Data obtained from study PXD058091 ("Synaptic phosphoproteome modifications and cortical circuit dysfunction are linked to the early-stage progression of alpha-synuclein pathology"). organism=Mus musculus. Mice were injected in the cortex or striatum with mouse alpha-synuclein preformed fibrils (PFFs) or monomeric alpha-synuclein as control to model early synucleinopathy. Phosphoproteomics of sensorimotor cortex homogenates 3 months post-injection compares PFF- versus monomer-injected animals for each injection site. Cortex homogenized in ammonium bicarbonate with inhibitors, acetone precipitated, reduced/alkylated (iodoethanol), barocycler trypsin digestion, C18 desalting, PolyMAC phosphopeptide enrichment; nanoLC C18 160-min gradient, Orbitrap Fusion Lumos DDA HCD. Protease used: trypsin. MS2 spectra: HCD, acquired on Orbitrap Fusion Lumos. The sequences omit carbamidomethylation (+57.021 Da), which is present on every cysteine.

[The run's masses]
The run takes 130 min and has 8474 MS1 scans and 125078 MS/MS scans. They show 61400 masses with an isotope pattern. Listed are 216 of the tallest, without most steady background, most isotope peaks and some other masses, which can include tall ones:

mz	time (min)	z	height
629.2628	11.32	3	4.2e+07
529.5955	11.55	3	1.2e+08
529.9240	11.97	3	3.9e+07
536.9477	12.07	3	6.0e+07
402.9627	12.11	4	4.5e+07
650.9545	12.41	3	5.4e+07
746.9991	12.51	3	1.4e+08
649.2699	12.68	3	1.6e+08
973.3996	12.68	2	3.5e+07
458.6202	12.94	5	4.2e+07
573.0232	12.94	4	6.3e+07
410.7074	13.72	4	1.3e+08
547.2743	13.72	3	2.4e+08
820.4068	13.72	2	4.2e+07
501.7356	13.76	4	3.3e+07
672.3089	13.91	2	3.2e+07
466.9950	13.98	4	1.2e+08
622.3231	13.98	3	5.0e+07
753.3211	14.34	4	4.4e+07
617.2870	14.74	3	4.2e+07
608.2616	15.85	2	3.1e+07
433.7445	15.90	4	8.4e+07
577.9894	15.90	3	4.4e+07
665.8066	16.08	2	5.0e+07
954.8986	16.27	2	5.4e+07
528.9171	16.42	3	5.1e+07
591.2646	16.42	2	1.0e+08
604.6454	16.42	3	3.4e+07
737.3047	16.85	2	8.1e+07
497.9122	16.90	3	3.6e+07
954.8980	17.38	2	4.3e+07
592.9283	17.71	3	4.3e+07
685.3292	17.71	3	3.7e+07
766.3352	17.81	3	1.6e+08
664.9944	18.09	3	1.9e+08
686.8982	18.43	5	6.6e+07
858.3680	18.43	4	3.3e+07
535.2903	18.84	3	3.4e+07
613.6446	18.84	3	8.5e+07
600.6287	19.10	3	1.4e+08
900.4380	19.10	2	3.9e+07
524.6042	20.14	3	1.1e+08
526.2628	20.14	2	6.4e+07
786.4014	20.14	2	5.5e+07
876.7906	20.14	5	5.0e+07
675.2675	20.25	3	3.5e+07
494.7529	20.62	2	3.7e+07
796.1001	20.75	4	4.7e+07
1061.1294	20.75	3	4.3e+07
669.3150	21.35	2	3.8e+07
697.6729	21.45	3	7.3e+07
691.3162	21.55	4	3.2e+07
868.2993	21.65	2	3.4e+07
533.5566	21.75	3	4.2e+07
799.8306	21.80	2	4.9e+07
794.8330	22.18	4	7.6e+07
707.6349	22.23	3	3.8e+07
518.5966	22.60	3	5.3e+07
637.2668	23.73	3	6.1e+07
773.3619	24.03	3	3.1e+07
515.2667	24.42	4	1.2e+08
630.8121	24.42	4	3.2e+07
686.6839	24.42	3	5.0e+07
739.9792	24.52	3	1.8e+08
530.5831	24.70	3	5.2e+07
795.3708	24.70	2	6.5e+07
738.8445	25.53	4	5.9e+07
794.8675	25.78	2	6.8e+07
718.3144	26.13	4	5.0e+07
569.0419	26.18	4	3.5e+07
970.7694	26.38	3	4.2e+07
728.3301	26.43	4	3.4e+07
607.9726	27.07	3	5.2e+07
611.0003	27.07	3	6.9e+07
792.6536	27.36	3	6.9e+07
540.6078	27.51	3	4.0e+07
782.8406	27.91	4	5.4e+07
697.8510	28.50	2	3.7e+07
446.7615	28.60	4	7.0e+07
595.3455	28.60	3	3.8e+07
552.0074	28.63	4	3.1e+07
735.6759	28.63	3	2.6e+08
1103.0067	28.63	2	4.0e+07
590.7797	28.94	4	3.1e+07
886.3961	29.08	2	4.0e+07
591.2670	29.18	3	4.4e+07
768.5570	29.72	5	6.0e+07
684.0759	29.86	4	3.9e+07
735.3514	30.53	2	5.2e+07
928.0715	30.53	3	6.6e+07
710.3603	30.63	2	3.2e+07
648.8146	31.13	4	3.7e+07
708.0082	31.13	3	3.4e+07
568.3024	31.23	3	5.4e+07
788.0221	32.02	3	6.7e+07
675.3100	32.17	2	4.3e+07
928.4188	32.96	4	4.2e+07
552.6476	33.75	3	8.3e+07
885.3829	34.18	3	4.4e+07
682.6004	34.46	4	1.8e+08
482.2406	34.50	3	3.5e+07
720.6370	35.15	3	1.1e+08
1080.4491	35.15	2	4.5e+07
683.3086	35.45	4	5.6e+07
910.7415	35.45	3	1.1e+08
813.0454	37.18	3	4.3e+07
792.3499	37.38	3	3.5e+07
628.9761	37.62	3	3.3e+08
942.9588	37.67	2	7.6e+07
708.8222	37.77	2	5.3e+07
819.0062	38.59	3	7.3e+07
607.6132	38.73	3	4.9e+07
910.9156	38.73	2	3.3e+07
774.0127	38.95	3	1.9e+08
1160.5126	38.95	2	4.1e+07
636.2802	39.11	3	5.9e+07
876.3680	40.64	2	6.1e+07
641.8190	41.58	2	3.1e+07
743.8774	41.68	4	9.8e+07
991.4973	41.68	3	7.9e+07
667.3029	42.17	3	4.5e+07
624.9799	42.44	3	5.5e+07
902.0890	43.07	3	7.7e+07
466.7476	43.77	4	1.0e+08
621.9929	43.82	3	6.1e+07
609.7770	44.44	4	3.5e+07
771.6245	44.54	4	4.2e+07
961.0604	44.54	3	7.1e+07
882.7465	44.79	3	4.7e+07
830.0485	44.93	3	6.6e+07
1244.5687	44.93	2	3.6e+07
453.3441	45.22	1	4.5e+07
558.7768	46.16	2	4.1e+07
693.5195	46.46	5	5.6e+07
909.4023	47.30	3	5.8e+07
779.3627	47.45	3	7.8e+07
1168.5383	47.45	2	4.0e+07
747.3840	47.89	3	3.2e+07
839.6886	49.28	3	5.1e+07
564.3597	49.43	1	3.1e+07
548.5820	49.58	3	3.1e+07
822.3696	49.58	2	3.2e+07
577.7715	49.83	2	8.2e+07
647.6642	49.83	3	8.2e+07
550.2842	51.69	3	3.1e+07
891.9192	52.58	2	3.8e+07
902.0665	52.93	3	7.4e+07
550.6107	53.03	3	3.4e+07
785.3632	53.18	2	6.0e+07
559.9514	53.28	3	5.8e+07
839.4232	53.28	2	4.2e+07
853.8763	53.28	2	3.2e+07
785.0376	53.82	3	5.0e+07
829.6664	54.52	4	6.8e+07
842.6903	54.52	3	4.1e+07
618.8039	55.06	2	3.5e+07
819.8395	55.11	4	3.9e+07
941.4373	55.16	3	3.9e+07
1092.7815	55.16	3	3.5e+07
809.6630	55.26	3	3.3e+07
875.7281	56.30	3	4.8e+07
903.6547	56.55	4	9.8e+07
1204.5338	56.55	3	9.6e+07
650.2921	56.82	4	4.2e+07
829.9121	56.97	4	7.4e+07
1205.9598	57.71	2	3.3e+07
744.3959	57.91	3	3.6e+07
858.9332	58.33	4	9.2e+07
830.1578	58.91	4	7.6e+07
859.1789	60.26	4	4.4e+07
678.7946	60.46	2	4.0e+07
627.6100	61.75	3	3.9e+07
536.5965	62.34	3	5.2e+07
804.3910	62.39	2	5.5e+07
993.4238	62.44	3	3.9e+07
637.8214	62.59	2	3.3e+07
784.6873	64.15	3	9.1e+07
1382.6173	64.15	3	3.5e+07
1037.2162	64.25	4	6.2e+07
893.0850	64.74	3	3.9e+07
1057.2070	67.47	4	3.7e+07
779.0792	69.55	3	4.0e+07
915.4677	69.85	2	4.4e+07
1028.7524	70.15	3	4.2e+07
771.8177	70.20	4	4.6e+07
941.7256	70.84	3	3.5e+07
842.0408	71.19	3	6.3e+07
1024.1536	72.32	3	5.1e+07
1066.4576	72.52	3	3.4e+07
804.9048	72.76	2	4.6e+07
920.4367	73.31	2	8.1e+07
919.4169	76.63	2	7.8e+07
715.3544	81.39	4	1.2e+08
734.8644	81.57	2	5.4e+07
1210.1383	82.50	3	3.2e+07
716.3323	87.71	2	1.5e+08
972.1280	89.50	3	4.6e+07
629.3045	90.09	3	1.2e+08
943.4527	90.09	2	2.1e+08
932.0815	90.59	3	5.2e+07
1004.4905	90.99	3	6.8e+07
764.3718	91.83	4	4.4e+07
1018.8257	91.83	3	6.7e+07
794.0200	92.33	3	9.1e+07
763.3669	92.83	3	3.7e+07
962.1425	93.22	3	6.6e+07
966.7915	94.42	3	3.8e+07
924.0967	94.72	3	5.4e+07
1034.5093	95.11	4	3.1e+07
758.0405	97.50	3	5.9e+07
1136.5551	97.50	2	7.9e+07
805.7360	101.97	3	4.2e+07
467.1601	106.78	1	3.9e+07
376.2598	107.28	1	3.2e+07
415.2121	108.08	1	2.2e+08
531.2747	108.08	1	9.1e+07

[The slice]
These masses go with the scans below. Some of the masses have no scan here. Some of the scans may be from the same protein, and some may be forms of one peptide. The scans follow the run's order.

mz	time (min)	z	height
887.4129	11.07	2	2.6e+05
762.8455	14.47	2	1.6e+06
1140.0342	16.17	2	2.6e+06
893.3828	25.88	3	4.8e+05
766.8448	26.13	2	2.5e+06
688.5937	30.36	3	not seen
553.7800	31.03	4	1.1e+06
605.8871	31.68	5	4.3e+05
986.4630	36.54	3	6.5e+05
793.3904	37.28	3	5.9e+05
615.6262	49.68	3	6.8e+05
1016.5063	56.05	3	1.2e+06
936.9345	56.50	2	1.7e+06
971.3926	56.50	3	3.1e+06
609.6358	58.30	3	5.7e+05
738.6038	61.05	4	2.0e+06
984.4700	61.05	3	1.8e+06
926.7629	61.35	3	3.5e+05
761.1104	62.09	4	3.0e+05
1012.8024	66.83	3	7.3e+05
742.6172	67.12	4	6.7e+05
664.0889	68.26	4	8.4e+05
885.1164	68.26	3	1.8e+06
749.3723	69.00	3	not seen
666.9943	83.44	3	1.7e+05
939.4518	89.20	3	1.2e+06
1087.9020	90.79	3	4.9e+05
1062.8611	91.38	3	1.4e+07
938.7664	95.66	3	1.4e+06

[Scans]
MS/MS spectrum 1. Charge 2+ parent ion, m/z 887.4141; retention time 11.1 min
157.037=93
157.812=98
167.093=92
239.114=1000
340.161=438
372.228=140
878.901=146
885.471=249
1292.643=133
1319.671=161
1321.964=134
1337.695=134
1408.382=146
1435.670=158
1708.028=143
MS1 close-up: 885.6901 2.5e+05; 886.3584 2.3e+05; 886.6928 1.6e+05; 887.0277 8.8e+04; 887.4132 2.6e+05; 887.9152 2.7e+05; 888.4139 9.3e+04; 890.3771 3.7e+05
Call: THTPSPTS(+79.97)PKSNSPQK - tentative; else THTPS(+79.97)PTSPKSNSPQK - doubtful; else THTPSPTSPKSNS(+79.97)PQK - doubtful
Protein: Adenylyl cyclase-associated protein 2 (Cap2, Q9CYT6)
Ions assigned (top candidate):
239.114 b2
340.161 b3
372.228 y3
878.901 precursor-NH3²⁺
885.471 y8

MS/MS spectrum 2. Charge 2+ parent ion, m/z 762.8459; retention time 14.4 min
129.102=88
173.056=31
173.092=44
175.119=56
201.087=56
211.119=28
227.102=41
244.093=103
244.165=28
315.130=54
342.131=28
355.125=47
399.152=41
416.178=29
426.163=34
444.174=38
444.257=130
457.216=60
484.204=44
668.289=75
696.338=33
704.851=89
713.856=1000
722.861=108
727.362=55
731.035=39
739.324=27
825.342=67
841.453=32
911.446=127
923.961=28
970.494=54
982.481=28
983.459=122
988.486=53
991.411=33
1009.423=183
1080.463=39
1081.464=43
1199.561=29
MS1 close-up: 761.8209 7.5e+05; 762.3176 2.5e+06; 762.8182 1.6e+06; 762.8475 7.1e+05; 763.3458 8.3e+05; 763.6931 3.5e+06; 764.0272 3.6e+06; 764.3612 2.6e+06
Call: ARNDESQLS(+79.97)PATR - leaning; else ARNDES(+79.97)QLSPATR - doubtful
Protein: Plectin (Plec, Q9QXS1)
Ions assigned (top candidate):
173.092 int(AT)
175.119 y1
211.119 b2-NH3
444.257 y4
457.216 b4
713.856 precursor-H3PO4²⁺
841.453 y8-H3PO4
970.494 y9-H3PO4
983.459 b9-H3PO4
1199.561 y11-H3PO4

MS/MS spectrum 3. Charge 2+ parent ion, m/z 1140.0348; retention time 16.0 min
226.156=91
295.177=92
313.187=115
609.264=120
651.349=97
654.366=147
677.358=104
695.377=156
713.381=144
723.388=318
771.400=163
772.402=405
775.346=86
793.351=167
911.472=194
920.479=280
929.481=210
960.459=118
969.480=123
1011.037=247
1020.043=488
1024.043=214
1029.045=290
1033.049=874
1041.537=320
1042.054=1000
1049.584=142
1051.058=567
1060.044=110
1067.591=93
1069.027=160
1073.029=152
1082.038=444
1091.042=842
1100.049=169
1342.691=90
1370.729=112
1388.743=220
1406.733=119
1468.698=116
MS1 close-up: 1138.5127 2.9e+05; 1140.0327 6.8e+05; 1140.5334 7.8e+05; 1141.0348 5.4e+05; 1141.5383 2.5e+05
Call: AQGQIRS(+79.97)PTKTHTPSPTS(+79.97)PK - tentative; else AQGQIRSPTKTHT(+79.97)PSPTS(+79.97)PK - doubtful; else AQGQIRSPTKT(+79.97)HTPSPTS(+79.97)PK - doubtful
Protein: Adenylyl cyclase-associated protein 2 (Cap2, Q9CYT6), if the peptide is right
Ions assigned (top candidate):
226.156 y2-H2O
313.187 y3-H3PO4
609.264 y5
654.366 b6
695.377 y7-H3PO4
723.388 b7-H3PO4
775.346 y7-H2O
793.351 y7
969.480 b18-H3PO4²⁺
1049.584 b10-H3PO4
1091.042 precursor-H3PO4²⁺
1388.743 b13-H3PO4
1468.698 b13-H2O

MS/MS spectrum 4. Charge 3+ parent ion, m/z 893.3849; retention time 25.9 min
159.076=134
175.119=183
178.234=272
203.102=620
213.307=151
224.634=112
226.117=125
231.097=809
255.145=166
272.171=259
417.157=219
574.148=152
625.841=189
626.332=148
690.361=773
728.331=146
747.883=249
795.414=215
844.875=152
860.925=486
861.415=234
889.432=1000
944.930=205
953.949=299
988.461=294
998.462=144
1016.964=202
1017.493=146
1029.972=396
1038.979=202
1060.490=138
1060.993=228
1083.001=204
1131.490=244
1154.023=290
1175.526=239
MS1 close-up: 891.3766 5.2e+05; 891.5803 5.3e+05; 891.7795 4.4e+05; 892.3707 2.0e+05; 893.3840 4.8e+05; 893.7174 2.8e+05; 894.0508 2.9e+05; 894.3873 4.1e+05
Call: TEADSTS(+79.97)EGPEDEAQRGQSTHLPR - fairly confident
Protein: Inverted formin-2 (Inf2, Q0GNC1)
Ions assigned:
175.119 y1
203.102 a2
231.097 b2
255.145 y2-NH3
272.171 y2
417.157 b4
625.841 y11²⁺
690.361 y12²⁺
860.925 y15²⁺
889.432 y16²⁺
953.949 y17²⁺
988.461 y18-H3PO4²⁺
1038.979 y19-H3PO4²⁺
1131.490 y20²⁺
1175.526 y22-H3PO4²⁺

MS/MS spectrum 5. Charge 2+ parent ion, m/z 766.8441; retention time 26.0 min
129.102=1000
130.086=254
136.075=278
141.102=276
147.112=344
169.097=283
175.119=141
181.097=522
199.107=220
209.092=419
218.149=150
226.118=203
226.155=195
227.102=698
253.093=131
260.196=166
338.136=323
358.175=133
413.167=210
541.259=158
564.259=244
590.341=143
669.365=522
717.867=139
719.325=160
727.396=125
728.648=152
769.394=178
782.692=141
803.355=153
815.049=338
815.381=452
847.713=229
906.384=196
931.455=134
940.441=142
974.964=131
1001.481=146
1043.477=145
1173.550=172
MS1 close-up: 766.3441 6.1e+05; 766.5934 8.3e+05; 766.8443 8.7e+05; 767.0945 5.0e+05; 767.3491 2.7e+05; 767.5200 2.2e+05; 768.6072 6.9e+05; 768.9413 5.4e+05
Call: no confident match

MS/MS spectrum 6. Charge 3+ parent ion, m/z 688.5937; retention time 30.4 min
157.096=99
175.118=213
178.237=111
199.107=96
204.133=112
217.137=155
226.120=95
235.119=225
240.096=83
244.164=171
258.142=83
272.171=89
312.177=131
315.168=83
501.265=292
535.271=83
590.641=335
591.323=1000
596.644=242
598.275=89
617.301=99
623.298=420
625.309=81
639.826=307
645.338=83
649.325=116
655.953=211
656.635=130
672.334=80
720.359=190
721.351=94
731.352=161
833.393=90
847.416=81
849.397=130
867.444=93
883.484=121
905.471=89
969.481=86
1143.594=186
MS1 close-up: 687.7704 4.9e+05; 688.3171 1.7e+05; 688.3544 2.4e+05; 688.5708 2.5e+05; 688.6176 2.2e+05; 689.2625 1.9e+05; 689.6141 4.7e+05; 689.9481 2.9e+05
Call: MLGEDS(+79.97)DEEEEANTTEGK - fairly confident
Protein: Solute carrier family 4 (anion exchanger), member 1, adaptor protein (Slc4a1ap, E9PX68)
Ions assigned:
204.133 y2
217.137 a2
315.168 y3-H2O
535.271 y5
649.325 y6
720.359 y7
849.397 y8

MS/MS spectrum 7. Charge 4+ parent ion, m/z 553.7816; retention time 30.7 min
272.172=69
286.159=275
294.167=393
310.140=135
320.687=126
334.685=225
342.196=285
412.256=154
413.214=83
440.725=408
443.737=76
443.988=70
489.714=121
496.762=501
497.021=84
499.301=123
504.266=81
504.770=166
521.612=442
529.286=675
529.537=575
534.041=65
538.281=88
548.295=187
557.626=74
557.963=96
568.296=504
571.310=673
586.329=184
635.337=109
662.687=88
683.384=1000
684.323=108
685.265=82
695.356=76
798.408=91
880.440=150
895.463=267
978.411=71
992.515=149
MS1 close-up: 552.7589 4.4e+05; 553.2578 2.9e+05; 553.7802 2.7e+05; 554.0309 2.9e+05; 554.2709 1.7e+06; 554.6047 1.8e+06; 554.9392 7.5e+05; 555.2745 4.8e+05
Call: unidentified

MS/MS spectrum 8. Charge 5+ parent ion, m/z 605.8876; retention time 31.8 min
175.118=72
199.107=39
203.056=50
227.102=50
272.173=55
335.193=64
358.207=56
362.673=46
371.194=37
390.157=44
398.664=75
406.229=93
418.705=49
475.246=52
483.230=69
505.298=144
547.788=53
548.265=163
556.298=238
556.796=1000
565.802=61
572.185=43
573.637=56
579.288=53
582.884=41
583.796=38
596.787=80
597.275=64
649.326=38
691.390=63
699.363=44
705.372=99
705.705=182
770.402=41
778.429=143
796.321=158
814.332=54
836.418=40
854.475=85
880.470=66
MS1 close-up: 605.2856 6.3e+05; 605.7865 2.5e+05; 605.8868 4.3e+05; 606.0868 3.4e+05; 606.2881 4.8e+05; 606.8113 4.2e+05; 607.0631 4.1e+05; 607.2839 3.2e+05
Call: ES(+79.97)RQESDPEDDDVKKPALQSSVVATSK - tentative; else ESRQES(+79.97)DPEDDDVKKPALQSSVVATSK - tentative
Protein: Pinin (Pnn, O35691)
Ions assigned (top candidate):
335.193 y3
406.229 y4
483.230 b4-H3PO4
505.298 y5
691.390 y7
705.372 y20³⁺
705.705 y20³⁺ isotope
778.429 y8
814.332 b7-H3PO4

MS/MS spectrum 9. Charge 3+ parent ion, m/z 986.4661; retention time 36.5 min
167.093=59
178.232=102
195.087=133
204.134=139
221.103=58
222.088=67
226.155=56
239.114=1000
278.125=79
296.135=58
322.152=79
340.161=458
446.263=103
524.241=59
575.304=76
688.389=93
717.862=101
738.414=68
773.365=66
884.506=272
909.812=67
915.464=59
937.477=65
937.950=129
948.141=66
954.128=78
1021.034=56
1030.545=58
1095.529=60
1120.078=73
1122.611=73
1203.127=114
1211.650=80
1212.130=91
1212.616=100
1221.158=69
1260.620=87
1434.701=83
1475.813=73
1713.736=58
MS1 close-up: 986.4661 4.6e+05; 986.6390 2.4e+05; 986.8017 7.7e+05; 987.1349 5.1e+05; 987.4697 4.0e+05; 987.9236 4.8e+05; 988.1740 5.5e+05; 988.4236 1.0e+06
Call: THTPSPTS(+79.97)PKSNS(+79.97)PQKHTPVLELEGK - tentative; else THTPSPTSPKS(+79.97)NS(+79.97)PQKHTPVLELEGK - doubtful; else THTPSPTS(+79.97)PKS(+79.97)NSPQKHTPVLELEGK - doubtful; else THTPSPT(+79.97)SPKSNS(+79.97)PQKHTPVLELEGK - doubtful
Protein: Adenylyl cyclase-associated protein 2 (Cap2, Q9CYT6), if the peptide is right
Ions assigned (top candidate):
167.093 y3²⁺
204.134 y2
221.103 b2-H2O
226.155 int(PK)
239.114 b2
322.152 b3-H2O
340.161 b3
446.263 y4
524.241 b5
575.304 y5
688.389 y6
738.414 y13²⁺
884.506 y8
1122.611 y10
1260.620 y23-H3PO4²⁺
1475.813 y13

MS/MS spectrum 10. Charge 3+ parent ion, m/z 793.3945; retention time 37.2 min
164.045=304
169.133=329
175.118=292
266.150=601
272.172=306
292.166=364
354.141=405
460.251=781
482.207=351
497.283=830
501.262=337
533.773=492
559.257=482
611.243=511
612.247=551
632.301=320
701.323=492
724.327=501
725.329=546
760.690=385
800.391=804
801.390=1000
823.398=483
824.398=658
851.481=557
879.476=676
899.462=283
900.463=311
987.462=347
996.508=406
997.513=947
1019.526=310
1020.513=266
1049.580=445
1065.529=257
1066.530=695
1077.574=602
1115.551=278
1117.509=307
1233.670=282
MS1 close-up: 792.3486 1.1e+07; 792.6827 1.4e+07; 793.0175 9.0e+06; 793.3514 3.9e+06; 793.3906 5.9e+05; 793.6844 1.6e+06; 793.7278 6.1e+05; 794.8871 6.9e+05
Call: AAQGARPGGLPTPSPGPTTS(+79.97)PGPAR - tentative; else AAQGARPGGLPTPSPGPTT(+79.97)SPGPAR - doubtful; else AAQGARPGGLPTPSPGPT(+79.97)TSPGPAR - doubtful
Protein: Tetratricopeptide repeat protein 9B (Ttc9b, Q9D6E4), if the peptide is right
Ions assigned (top candidate):
175.118 y1
497.283 y5
559.257 y11²⁺
851.481 a10
879.476 b10
1019.526 y11-H3PO4
1049.580 a12
1077.574 b12
1117.509 y11

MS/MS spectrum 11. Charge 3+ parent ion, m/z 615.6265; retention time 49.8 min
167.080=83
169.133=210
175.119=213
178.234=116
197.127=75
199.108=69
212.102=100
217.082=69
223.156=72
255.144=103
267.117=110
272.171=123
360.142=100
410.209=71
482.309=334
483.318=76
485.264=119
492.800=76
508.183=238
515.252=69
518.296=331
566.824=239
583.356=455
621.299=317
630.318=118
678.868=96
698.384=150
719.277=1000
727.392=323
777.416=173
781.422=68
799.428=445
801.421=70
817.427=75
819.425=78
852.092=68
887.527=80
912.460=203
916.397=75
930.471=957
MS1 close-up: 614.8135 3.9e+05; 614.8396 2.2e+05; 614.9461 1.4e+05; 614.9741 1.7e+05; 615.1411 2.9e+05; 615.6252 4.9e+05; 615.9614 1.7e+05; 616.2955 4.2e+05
Call: KS(+79.97)PDPNPVMTDTPIPR - confident
Protein: Isoform 4 of Neogenin (Neo1, P97798-4) (or a close relative)
Ions assigned:
169.133 int(PV-CO)
175.119 y1
197.127 int(PV)
199.108 int(TP)
212.102 int(PN)
217.082 int(TD)
255.144 y2-NH3
272.171 y2
360.142 b6²⁺
482.309 y4
508.183 b4
583.356 y5
621.299 b6-H3PO4
698.384 y6
719.277 b6
781.422 y7-H2O
799.428 y7
817.427 b8-H3PO4
912.460 y8-H2O
930.471 y8

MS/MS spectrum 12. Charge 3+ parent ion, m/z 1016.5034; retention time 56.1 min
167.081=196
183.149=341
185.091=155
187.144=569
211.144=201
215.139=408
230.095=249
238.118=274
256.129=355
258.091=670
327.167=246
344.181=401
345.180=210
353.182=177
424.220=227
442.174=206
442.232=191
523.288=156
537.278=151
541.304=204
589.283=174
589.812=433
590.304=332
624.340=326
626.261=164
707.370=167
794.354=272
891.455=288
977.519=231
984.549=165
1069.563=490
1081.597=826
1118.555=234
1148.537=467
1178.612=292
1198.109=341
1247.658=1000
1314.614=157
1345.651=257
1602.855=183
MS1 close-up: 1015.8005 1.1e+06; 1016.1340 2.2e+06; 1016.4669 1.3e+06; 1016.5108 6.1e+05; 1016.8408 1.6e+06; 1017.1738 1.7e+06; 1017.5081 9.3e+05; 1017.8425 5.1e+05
Call: VSSAPIPCPSPSPAPSAVPS(+79.97)PPKNVAAEQK - fairly confident
Protein: BAG family molecular chaperone regulator 3 (Bag3, Q9JLV1)
Ions assigned:
167.081 int(PS-H2O)
183.149 int(PI-CO)
185.091 int(PS)
211.144 int(PI)
230.095 int(PC-CO)
256.129 b3-H2O
258.091 int(PC)
327.167 b4-H2O
345.180 b4
353.182 int(PSPA)
424.220 b5-H2O
442.174 int(PCPS)
442.232 b5
523.288 int(PAPSAV)
541.304 y10²⁺
624.340 y12-H3PO4²⁺
626.261 int(PCPSPS)
977.519 y20-H3PO4²⁺
984.549 y9
1069.563 y22-H3PO4²⁺
1081.597 y10
1118.555 y22²⁺
1198.109 y24-H3PO4²⁺
1345.651 y12

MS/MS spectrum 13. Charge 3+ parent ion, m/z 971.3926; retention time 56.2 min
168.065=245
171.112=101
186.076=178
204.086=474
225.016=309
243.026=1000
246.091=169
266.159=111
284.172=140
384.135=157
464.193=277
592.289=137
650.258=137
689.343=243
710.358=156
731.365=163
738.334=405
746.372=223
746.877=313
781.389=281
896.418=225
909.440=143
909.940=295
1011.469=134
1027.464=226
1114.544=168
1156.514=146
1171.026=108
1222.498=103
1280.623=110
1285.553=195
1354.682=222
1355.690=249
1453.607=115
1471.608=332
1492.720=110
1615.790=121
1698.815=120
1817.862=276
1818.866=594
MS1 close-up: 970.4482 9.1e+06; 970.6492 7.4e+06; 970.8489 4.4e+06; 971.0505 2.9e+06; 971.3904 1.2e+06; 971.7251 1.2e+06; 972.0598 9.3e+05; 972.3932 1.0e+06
Call: MNCS(+79.97)PTSQIDNIGEEEMDASTTHHK - leaning; else MNCSPTS(+79.97)QIDNIGEEEMDASTTHHK - doubtful; else MNCSPT(+79.97)SQIDNIGEEEMDASTTHHK - doubtful
Protein: RAC-gamma serine/threonine-protein kinase (Akt3, Q9WUA6)
Ions assigned (top candidate):
246.091 b2
266.159 y2-H2O
284.172 y2
710.358 y6
781.389 y7
896.418 y8
1027.464 y9
1156.514 y10
1285.553 y11
1453.607 y13-H2O
1471.608 y13

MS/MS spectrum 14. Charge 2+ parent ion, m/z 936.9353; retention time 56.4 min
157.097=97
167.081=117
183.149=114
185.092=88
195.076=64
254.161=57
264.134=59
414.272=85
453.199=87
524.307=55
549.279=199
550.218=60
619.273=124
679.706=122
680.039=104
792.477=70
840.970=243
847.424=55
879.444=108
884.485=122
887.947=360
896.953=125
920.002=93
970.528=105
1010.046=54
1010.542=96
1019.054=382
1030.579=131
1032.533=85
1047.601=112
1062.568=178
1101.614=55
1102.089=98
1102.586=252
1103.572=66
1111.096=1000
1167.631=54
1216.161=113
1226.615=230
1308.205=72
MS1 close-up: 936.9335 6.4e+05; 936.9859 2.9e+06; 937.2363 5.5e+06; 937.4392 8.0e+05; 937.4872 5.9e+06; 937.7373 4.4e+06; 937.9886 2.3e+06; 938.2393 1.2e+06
Call: RPPES(+79.97)PPIVEEWNSR - tentative
Protein: RNA guanine-N7 methyltransferase activating subunit (Ramac, Q9CQY2), if the peptide is right
Ions assigned:
254.161 b2
549.279 b5-H3PO4
887.947 precursor-H3PO4²⁺
1226.615 y10

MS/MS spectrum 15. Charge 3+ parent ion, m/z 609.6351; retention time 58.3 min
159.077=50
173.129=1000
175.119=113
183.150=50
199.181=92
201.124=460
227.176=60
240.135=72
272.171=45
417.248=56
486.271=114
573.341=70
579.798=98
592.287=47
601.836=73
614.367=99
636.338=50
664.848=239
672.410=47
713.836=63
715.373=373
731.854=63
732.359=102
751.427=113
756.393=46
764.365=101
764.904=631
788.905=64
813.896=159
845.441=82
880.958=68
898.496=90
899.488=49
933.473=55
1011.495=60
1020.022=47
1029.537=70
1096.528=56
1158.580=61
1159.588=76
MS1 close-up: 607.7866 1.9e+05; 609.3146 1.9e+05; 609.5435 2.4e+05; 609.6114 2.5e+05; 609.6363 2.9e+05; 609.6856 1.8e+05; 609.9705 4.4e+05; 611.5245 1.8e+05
Call: TVVTGIEMFHKS(+79.97)LER - confident
Protein: Elongation factor Tu, mitochondrial (Tufm, Q8BFR5)
Ions assigned:
159.077 int(TG)
173.129 a2
175.119 y1
201.124 b2
417.248 y3
486.271 y4-H3PO4
579.798 y9-H3PO4²⁺
614.367 y5-H3PO4
636.338 y10-H3PO4²⁺
664.848 y11-H3PO4²⁺
713.836 y11²⁺
715.373 y12-H3PO4²⁺
751.427 y6-H3PO4
764.365 y12²⁺
764.904 y13-H3PO4²⁺
813.896 y13²⁺
898.496 y7-H3PO4
1029.537 y8-H3PO4
1158.580 y9-H3PO4
1159.588 y9-H3PO4 isotope

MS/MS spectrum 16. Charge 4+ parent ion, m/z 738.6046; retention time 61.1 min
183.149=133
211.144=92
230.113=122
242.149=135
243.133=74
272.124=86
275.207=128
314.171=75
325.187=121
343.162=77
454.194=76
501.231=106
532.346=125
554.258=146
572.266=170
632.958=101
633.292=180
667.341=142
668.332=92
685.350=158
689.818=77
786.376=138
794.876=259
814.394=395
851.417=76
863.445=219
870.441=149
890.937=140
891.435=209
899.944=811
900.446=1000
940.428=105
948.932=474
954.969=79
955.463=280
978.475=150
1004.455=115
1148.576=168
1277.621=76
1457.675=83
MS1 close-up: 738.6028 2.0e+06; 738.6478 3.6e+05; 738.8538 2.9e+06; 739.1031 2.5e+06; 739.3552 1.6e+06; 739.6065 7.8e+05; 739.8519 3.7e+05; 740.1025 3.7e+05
Call: TQDGVALEIQPLNS(+79.97)QEGLDSEDKEKK - confident
Protein: Plasma membrane calcium-transporting ATPase 4 (Atp2b4, Q6Q477)
Ions assigned:
183.149 int(PL-CO)
211.144 int(PL)
230.113 b2
242.149 int(IQ)
243.133 int(LE)
272.124 int(DGV)
275.207 y2
314.171 int(ALE)
325.187 int(PLN)
343.162 int(DGVA)
501.231 b5
532.346 y4
554.258 b6-H2O
572.266 b6
632.958 y16³⁺
633.292 y16³⁺ isotope
667.341 b7-H2O
685.350 b7
794.876 y14-H3PO4²⁺
814.394 b8
851.417 y15-H3PO4²⁺
863.445 y7
899.944 y16-H3PO4²⁺
900.446 y16-H3PO4²⁺ isotope
948.932 y16²⁺
978.475 y8
1004.455 y17-NH3²⁺
1148.576 y10
1277.621 y11

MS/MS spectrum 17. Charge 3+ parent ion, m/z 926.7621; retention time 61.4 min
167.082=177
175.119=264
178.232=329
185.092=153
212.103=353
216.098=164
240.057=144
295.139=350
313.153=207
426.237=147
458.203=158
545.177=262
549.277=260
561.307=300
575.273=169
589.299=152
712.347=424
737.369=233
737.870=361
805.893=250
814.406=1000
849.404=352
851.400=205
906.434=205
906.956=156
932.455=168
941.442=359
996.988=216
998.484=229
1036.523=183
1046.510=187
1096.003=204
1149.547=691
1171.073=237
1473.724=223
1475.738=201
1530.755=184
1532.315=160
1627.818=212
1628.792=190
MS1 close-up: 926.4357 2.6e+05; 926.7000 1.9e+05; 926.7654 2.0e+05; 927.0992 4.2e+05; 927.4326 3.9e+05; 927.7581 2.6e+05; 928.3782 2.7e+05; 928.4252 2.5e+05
Call: LPNTYPNS(+79.97)PSPGPGGLGGSVHYATMAR - leaning; else LPNTYPNSPS(+79.97)PGPGGLGGSVHYATMAR - doubtful
Protein: Dedicator of cytokinesis protein 7 (Dock7, Q8R1A4)
Ions assigned (top candidate):
167.082 int(PS-H2O)
175.119 y1
185.092 int(PS)
212.103 int(PN)
216.098 int(NT)
295.139 int(PNT-H2O)
313.153 int(PNT)
426.237 b4
549.277 y5
561.307 a5
575.273 y11²⁺
589.299 b5
712.347 y6
737.369 y15²⁺
737.870 y15²⁺ isotope
805.893 y17-NH3²⁺
814.406 y17²⁺
849.404 y7
906.434 y19²⁺
1046.510 y22-H3PO4²⁺
1149.547 y11
1473.724 y15
1530.755 y16
1627.818 y17

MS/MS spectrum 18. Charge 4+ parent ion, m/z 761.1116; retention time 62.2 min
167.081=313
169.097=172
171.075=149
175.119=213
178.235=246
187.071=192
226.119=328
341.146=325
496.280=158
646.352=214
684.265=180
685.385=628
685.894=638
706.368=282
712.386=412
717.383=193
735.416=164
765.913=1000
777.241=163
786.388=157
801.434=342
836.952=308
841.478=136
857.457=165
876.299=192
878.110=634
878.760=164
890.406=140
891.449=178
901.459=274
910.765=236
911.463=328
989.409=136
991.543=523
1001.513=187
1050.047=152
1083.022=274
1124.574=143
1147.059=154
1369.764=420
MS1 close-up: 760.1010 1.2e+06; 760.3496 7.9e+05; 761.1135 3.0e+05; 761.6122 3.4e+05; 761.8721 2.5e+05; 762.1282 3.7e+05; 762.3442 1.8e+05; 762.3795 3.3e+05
Call: S(+79.97)HSAPGCVLPQDPMDPPALPPKPYHPR - tentative; else SHS(+79.97)APGCVLPQDPMDPPALPPKPYHPR - doubtful
Protein: Dedicator of cytokinesis protein 3 (Dock3, Q8CIQ7), if the peptide is right
Ions assigned (top candidate):
175.119 y1
226.119 int(APG)
341.146 int(PQD)
496.280 y8²⁺
684.265 int(PQDPMD)
685.385 y12²⁺
777.241 b7
876.299 b8
989.409 b9
991.543 y8
1124.574 y20-NH3²⁺
1369.764 y12

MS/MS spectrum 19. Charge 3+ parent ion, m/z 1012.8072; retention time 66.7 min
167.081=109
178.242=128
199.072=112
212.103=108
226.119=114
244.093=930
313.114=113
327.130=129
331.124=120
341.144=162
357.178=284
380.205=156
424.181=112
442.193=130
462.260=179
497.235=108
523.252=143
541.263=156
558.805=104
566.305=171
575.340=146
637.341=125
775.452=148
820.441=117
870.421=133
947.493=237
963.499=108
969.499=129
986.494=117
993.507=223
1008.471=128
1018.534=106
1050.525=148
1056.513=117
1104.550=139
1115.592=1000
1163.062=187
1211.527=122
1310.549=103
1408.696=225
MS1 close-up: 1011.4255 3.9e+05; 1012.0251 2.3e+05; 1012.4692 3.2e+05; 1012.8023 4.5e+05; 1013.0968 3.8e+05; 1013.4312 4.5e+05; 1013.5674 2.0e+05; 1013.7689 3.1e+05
Call: DQLASVPRGS(+79.97)PPDCTCVPAGDTVISEVK as its M+1 isotope - leaning; else DQLAS(+79.97)VPRGSPPDCTCVPAGDTVISEVK as its M+1 isotope - doubtful
Protein: Microtubule-actin cross-linking factor 1, isoforms 6/7 (Macf1, Q69ZZ9)
Ions assigned (top candidate):
226.119 int(PAG)
244.093 b2
341.144 int(PAGD)
357.178 b3
442.193 int(PAGDT)
462.260 y4
497.235 b5-H2O
541.263 int(PAGDTV)
575.340 y5
775.452 y7
947.493 y9
993.507 b10-H3PO4
1018.534 y10
1115.592 y11
1211.527 y22²⁺

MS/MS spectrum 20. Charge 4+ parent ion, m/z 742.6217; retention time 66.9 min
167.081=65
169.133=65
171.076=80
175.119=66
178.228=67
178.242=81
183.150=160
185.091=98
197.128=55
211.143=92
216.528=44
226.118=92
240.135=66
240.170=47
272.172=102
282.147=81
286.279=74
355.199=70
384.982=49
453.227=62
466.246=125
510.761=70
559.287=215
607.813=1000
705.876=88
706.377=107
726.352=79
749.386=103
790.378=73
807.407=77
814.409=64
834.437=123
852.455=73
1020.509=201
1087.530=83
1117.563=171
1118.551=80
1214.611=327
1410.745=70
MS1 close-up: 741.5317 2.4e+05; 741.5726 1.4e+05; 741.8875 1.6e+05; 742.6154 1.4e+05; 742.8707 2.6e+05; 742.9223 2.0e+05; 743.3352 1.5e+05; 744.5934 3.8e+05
Call: LPPASTPTSPSS(+79.97)PGLSPVPPPDKVDGFSR - doubtful; else LPPASTPTS(+79.97)PSSPGLSPVPPPDKVDGFSR - doubtful; else LPPASTPTSPS(+79.97)SPGLSPVPPPDKVDGFSR - doubtful; else LPPAST(+79.97)PTSPSSPGLSPVPPPDKVDGFSR - doubtful
Protein: Serine/threonine-protein phosphatase 2A 56 kDa regulatory subunit beta isoform (Ppp2r5b, Q6PD28), if the peptide is right
Ions assigned (top candidate):
167.081 int(SP-H2O)
169.133 int(PV-CO)
175.119 y1
183.150 a2
185.091 int(SP)
197.128 int(PV)
211.143 b2
355.199 int(PGLS)
453.227 y8-H2O²⁺
466.246 y4
510.761 y9²⁺
559.287 y10²⁺
607.813 y11²⁺
705.876 y13²⁺
706.377 y13²⁺ isotope
749.386 y14²⁺
834.437 y16²⁺
852.455 b9
1020.509 y9
1117.563 y10
1214.611 y11
1410.745 y13

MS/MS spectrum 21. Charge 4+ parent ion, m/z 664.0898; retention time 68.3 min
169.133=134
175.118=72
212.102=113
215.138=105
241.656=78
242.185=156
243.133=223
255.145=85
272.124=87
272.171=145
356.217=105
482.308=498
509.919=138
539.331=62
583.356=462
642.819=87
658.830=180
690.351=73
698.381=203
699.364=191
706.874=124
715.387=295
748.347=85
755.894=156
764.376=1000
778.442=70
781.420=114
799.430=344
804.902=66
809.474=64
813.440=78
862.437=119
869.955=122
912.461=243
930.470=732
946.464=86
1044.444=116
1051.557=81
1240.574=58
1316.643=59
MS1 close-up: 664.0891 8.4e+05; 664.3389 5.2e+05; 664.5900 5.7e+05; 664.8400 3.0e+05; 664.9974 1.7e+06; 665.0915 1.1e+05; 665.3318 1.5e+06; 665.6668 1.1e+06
Compared with scan 11, the neutral mass is about 808.47 Da heavier. Recurring here: scan 11's y1, y2, y4, y5, y6, y7 and y8. Shifted by that mass, divided by the ion's charge: that scan's b4 to 1316.643 (b11 here), b6²⁺ to 764.376 (b13²⁺ here).
Call: LELKPIDKS(+79.97)PDPNPVMTDTPIPR - confident
Protein: Isoform 4 of Neogenin (Neo1, P97798-4) (or a close relative)
Ions assigned:
175.118 y1
212.102 int(PN)
215.138 a2
241.656 y4²⁺
242.185 int(LK)
243.133 b2
255.145 y2-NH3
272.171 y2
356.217 b3
482.308 y4
509.919 b13³⁺
583.356 y5
658.830 b11²⁺
698.381 y6
715.387 b13-H3PO4²⁺
764.376 b13²⁺
781.420 y7-H2O
799.430 y7
809.474 b7
813.440 b15-H3PO4²⁺
862.437 b15²⁺
912.461 y8-H2O
930.470 y8
1316.643 b11

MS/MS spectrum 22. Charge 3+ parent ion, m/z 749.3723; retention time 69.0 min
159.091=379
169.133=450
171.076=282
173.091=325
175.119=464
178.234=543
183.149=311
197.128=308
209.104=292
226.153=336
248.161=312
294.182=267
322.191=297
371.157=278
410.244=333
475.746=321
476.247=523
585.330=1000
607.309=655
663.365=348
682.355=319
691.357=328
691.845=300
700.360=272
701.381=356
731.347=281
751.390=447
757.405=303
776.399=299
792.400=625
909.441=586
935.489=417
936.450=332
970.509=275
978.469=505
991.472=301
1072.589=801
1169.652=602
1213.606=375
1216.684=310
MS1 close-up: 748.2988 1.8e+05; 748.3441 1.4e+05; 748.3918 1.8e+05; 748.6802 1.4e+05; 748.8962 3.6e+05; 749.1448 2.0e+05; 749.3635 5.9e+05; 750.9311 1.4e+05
Call: AHLSNS(+79.97)VTWPPVNVGSATVTK as its M+1 isotope - tentative; else AHLS(+79.97)NSVTWPPVNVGSATVTK as its M+1 isotope - doubtful
Protein: G-protein coupled receptor-associated sorting protein 2 (Gprasp2, Q8BUY8)
Ions assigned (top candidate):
159.091 Imm-W
209.104 b2
248.161 y2
294.182 int(PPV)
322.191 b3
585.330 y12²⁺
663.365 y7
691.357 b7-H3PO4
792.400 b8-H3PO4
978.469 b9-H3PO4
1072.589 y11
1169.652 y12

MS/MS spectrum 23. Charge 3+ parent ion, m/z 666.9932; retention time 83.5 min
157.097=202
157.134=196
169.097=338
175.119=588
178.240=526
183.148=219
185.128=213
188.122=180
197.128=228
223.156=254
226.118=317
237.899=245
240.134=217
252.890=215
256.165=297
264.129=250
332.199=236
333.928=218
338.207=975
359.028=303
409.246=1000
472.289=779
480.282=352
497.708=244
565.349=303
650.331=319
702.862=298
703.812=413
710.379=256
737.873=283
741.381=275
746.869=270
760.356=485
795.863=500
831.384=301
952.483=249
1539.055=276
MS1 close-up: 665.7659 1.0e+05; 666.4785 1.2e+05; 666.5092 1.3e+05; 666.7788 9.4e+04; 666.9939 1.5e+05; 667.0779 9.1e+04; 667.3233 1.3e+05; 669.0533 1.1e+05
Call: (-17.03)-QLLAALAQSNHDTT(+79.97)PTVR - tentative; else (-17.03)-QLLAALAQSNHDT(+79.97)TPTVR - doubtful; else (-17.03)-QLLAALAQS(+79.97)NHDTTPTVR - doubtful
Protein: Pannexin-2 (Panx2, Q6IMP4)
Ions assigned (top candidate):
157.134 int(LA-CO)
175.119 y1
185.128 int(LA)
188.122 y3²⁺
197.128 a2
256.165 int(LAA)
338.207 b3
409.246 b4
472.289 y4
480.282 b5
703.812 y12²⁺
746.869 y14-H3PO4²⁺
760.356 y13²⁺
795.863 y14²⁺
831.384 y15²⁺

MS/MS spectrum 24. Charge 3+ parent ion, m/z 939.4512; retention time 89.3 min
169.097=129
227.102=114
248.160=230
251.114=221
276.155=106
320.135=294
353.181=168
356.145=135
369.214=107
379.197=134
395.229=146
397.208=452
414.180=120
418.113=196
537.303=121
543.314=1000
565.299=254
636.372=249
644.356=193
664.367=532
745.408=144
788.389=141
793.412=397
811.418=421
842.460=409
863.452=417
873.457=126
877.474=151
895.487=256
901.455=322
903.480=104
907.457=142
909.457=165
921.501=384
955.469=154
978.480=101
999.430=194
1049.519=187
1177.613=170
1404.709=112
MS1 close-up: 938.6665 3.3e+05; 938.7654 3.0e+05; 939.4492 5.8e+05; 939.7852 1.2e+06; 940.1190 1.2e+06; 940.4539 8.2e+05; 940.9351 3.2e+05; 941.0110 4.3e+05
Call: (+42.01)-AHS(+79.97)PVQSGLPGMQNLKADPEELFTK - fairly confident
Protein: Serine/threonine-protein kinase 24 (Stk24, Q99KH8)
Ions assigned:
248.160 y2
251.114 b2
320.135 b3-H3PO4
356.145 int(PEE)
395.229 y3
414.180 int(PGMQ)
418.113 b3
863.452 y7
901.455 b9-H3PO4
909.457 y16²⁺
978.480 y8
999.430 b9
1049.519 y9
1177.613 y10

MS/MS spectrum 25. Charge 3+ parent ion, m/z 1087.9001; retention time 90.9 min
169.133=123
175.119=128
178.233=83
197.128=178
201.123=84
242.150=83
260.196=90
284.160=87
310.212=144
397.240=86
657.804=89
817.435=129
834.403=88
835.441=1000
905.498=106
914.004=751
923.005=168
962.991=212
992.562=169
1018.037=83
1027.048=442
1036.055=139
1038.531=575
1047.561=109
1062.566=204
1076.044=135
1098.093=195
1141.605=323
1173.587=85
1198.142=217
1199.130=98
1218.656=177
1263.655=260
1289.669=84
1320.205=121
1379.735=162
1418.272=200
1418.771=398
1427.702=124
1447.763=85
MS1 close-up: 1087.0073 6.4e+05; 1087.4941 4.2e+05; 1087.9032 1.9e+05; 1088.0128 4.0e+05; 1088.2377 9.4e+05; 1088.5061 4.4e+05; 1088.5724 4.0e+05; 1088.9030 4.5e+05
Call: GALSPVLMLSAAPEPPPRPPPALS(+79.97)PPGPGSAPR - fairly confident
Protein: Tetratricopeptide repeat protein 9B (Ttc9b, Q9D6E4)
Ions assigned:
169.133 int(PV-CO)
175.119 y1
197.128 int(PV)
201.123 int(LS)
242.150 b3
284.160 int(SPV)
310.212 int(PVL)
817.435 y9-H2O
835.441 y9
914.004 y19-H3PO4²⁺
962.991 y19²⁺
1027.048 y21-H3PO4²⁺
1062.566 y22-H3PO4²⁺
1076.044 y21²⁺
1098.093 y23-H3PO4²⁺
1141.605 y24-H3PO4²⁺
1198.142 y25-H3PO4²⁺
1263.655 y26-H3PO4²⁺
1320.205 y27-H3PO4²⁺
1379.735 y15-H3PO4
1418.272 y29-H3PO4²⁺
1418.771 y29-H3PO4²⁺ isotope

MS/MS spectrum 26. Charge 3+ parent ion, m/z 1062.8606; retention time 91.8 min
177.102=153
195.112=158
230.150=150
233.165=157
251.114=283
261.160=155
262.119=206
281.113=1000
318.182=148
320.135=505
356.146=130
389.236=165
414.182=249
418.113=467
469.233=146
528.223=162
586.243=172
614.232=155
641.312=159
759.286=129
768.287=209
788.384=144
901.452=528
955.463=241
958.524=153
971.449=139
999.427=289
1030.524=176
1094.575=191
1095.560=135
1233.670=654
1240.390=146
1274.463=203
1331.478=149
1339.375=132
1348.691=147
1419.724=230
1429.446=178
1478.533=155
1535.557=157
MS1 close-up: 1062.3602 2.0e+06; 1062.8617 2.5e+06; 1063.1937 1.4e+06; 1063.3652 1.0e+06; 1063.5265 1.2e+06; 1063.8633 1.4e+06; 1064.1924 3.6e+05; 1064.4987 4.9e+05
Relative to scan 24, this peptide measures about 370.23 Da heavier. Shared peaks include that scan's b2, b3 and b9. Shifted by that mass, divided by the ion's charge: that scan's y7 to 1233.670 (y10 here), y8 to 1348.691 (y11 here), y9 to 1419.724 (y12 here), y16²⁺ to 1094.575 (y19²⁺ here).
Call: (+42.01)-AHS(+79.97)PVQSGLPGMQNLKADPEELFTKLEK - fairly confident
Protein: Serine/threonine-protein kinase 24 (Stk24, Q99KH8)
Ions assigned:
230.150 int(TK)
233.165 int(LF-CO)
251.114 b2
261.160 int(LF)
320.135 b3-H3PO4
356.146 int(PEE)
389.236 y3
414.182 int(PGMQ)
418.113 b3
528.223 int(PGMQN)
614.232 b5
788.384 b8-H3PO4
901.452 b9-H3PO4
999.427 b9
1094.575 y19²⁺
1233.670 y10
1348.691 y11
1419.724 y12

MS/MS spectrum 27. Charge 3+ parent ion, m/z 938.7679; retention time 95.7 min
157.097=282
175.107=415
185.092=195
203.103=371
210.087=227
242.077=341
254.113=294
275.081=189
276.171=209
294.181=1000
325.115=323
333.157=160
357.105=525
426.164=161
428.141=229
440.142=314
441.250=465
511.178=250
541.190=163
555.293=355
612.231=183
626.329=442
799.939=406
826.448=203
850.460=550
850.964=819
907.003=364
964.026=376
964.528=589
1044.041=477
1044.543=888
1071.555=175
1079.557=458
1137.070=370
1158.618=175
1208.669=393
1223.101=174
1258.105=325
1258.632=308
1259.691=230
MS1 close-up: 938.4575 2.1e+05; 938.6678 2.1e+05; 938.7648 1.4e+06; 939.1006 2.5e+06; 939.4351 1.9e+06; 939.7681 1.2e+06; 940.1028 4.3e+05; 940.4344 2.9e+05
Call: TTS(+79.97)GDDACNLTSFRPATLTVANFFK - leaning; else T(+79.97)TSGDDACNLTSFRPATLTVANFFK - doubtful; else TT(+79.97)SGDDACNLTSFRPATLTVANFFK - doubtful
Protein: Dedicator of cytokinesis protein 7 (Dock7, Q8R1A4)
Ions assigned (top candidate):
175.107 a2
185.092 b2-H2O
203.103 b2
275.081 int(CN)
276.171 y2-H2O
294.181 y2
333.157 int(ANF)
441.250 y3
555.293 y4
626.329 y5
799.939 y14²⁺
826.448 y7
850.460 y15²⁺
850.964 y15²⁺ isotope
907.003 y16²⁺
964.026 y17²⁺
964.528 y17²⁺ isotope
1044.041 y18²⁺
1044.543 y18²⁺ isotope
1079.557 y19²⁺
1137.070 y20²⁺
1208.669 y11
1223.101 y22²⁺

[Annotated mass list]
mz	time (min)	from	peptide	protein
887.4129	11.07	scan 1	THTPSPTS(+79.97)PKSNSPQK (site uncertain)	Cap2
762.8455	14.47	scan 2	ARNDESQLS(+79.97)PATR (site uncertain)	Plec
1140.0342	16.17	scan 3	AQGQIRS(+79.97)PTKTHTPSPTS(+79.97)PK (only a guess)	Cap2, if the peptide is right
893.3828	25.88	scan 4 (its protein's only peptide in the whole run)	TEADSTS(+79.97)EGPEDEAQRGQSTHLPR	Inf2 (rests on one peptide)
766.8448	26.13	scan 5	unassigned	-
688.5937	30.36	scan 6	MLGEDS(+79.97)DEEEEANTTEGK	Slc4a1ap
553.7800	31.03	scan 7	unassigned	-
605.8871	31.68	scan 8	ES(+79.97)RQESDPEDDDVKKPALQSSVVATSK (site uncertain)	Pnn
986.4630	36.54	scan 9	THTPSPTS(+79.97)PKSNS(+79.97)PQKHTPVLELEGK (only a guess)	Cap2, if the peptide is right
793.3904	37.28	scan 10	AAQGARPGGLPTPSPGPTTS(+79.97)PGPAR (only a guess)	Ttc9b, if the peptide is right
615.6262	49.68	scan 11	KS(+79.97)PDPNPVMTDTPIPR	Neo1 (or a close relative)
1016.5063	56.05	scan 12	VSSAPIPCPSPSPAPSAVPS(+79.97)PPKNVAAEQK	Bag3
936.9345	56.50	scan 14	RPPES(+79.97)PPIVEEWNSR (uncertain)	Ramac, if the peptide is right
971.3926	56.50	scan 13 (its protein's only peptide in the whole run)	MNCS(+79.97)PTSQIDNIGEEEMDASTTHHK (site uncertain)	Akt3 (rests on one peptide)
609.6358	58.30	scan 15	TVVTGIEMFHKS(+79.97)LER	Tufm
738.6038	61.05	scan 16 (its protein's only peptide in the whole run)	TQDGVALEIQPLNS(+79.97)QEGLDSEDKEKK	Atp2b4 (rests on one peptide)
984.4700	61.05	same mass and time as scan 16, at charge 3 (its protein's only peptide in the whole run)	TQDGVALEIQPLNS(+79.97)QEGLDSEDKEKK	Atp2b4 (rests on one peptide)
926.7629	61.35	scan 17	LPNTYPNS(+79.97)PSPGPGGLGGSVHYATMAR (site uncertain)	Dock7
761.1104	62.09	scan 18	S(+79.97)HSAPGCVLPQDPMDPPALPPKPYHPR (only a guess)	Dock3, if the peptide is right
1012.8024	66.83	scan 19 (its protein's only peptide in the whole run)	DQLASVPRGS(+79.97)PPDCTCVPAGDTVISEVK as its M+1 isotope (site uncertain)	Macf1 (rests on one peptide)
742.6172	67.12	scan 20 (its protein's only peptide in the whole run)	LPPASTPTSPSS(+79.97)PGLSPVPPPDKVDGFSR (only a guess)	Ppp2r5b, if the peptide is right (rests on one peptide)
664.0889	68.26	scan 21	LELKPIDKS(+79.97)PDPNPVMTDTPIPR	Neo1 (or a close relative)
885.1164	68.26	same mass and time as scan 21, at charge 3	LELKPIDKS(+79.97)PDPNPVMTDTPIPR	Neo1 (or a close relative)
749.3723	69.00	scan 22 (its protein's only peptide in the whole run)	AHLSNS(+79.97)VTWPPVNVGSATVTK as its M+1 isotope (site uncertain)	Gprasp2 (rests on one peptide)
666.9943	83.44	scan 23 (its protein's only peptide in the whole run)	(-17.03)-QLLAALAQSNHDTT(+79.97)PTVR (site uncertain)	Panx2 (rests on one peptide)
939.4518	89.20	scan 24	(+42.01)-AHS(+79.97)PVQSGLPGMQNLKADPEELFTK	Stk24
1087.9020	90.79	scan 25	GALSPVLMLSAAPEPPPRPPPALS(+79.97)PPGPGSAPR	Ttc9b
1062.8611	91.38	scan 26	(+42.01)-AHS(+79.97)PVQSGLPGMQNLKADPEELFTKLEK	Stk24
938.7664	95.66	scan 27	TTS(+79.97)GDDACNLTSFRPATLTVANFFK (site uncertain)	Dock7

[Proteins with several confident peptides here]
- Scans 11 and 21: 2 peptides of Isoform 4 of Neogenin (Neo1, P97798-4). These scans cover residues 1190-1212 of its 1481 residues. Each could also come from a close relative.
- Scans 17 and 27: 2 peptides of Dedicator of cytokinesis protein 7 (Dock7, Q8R1A4). These scans cover residues 450-474 and 855-881 of its 2130 residues.
- Scans 24 and 26: 2 peptides of Serine/threonine-protein kinase 24 (Stk24, Q99KH8). These scans cover residues 2-29 of its 431 residues.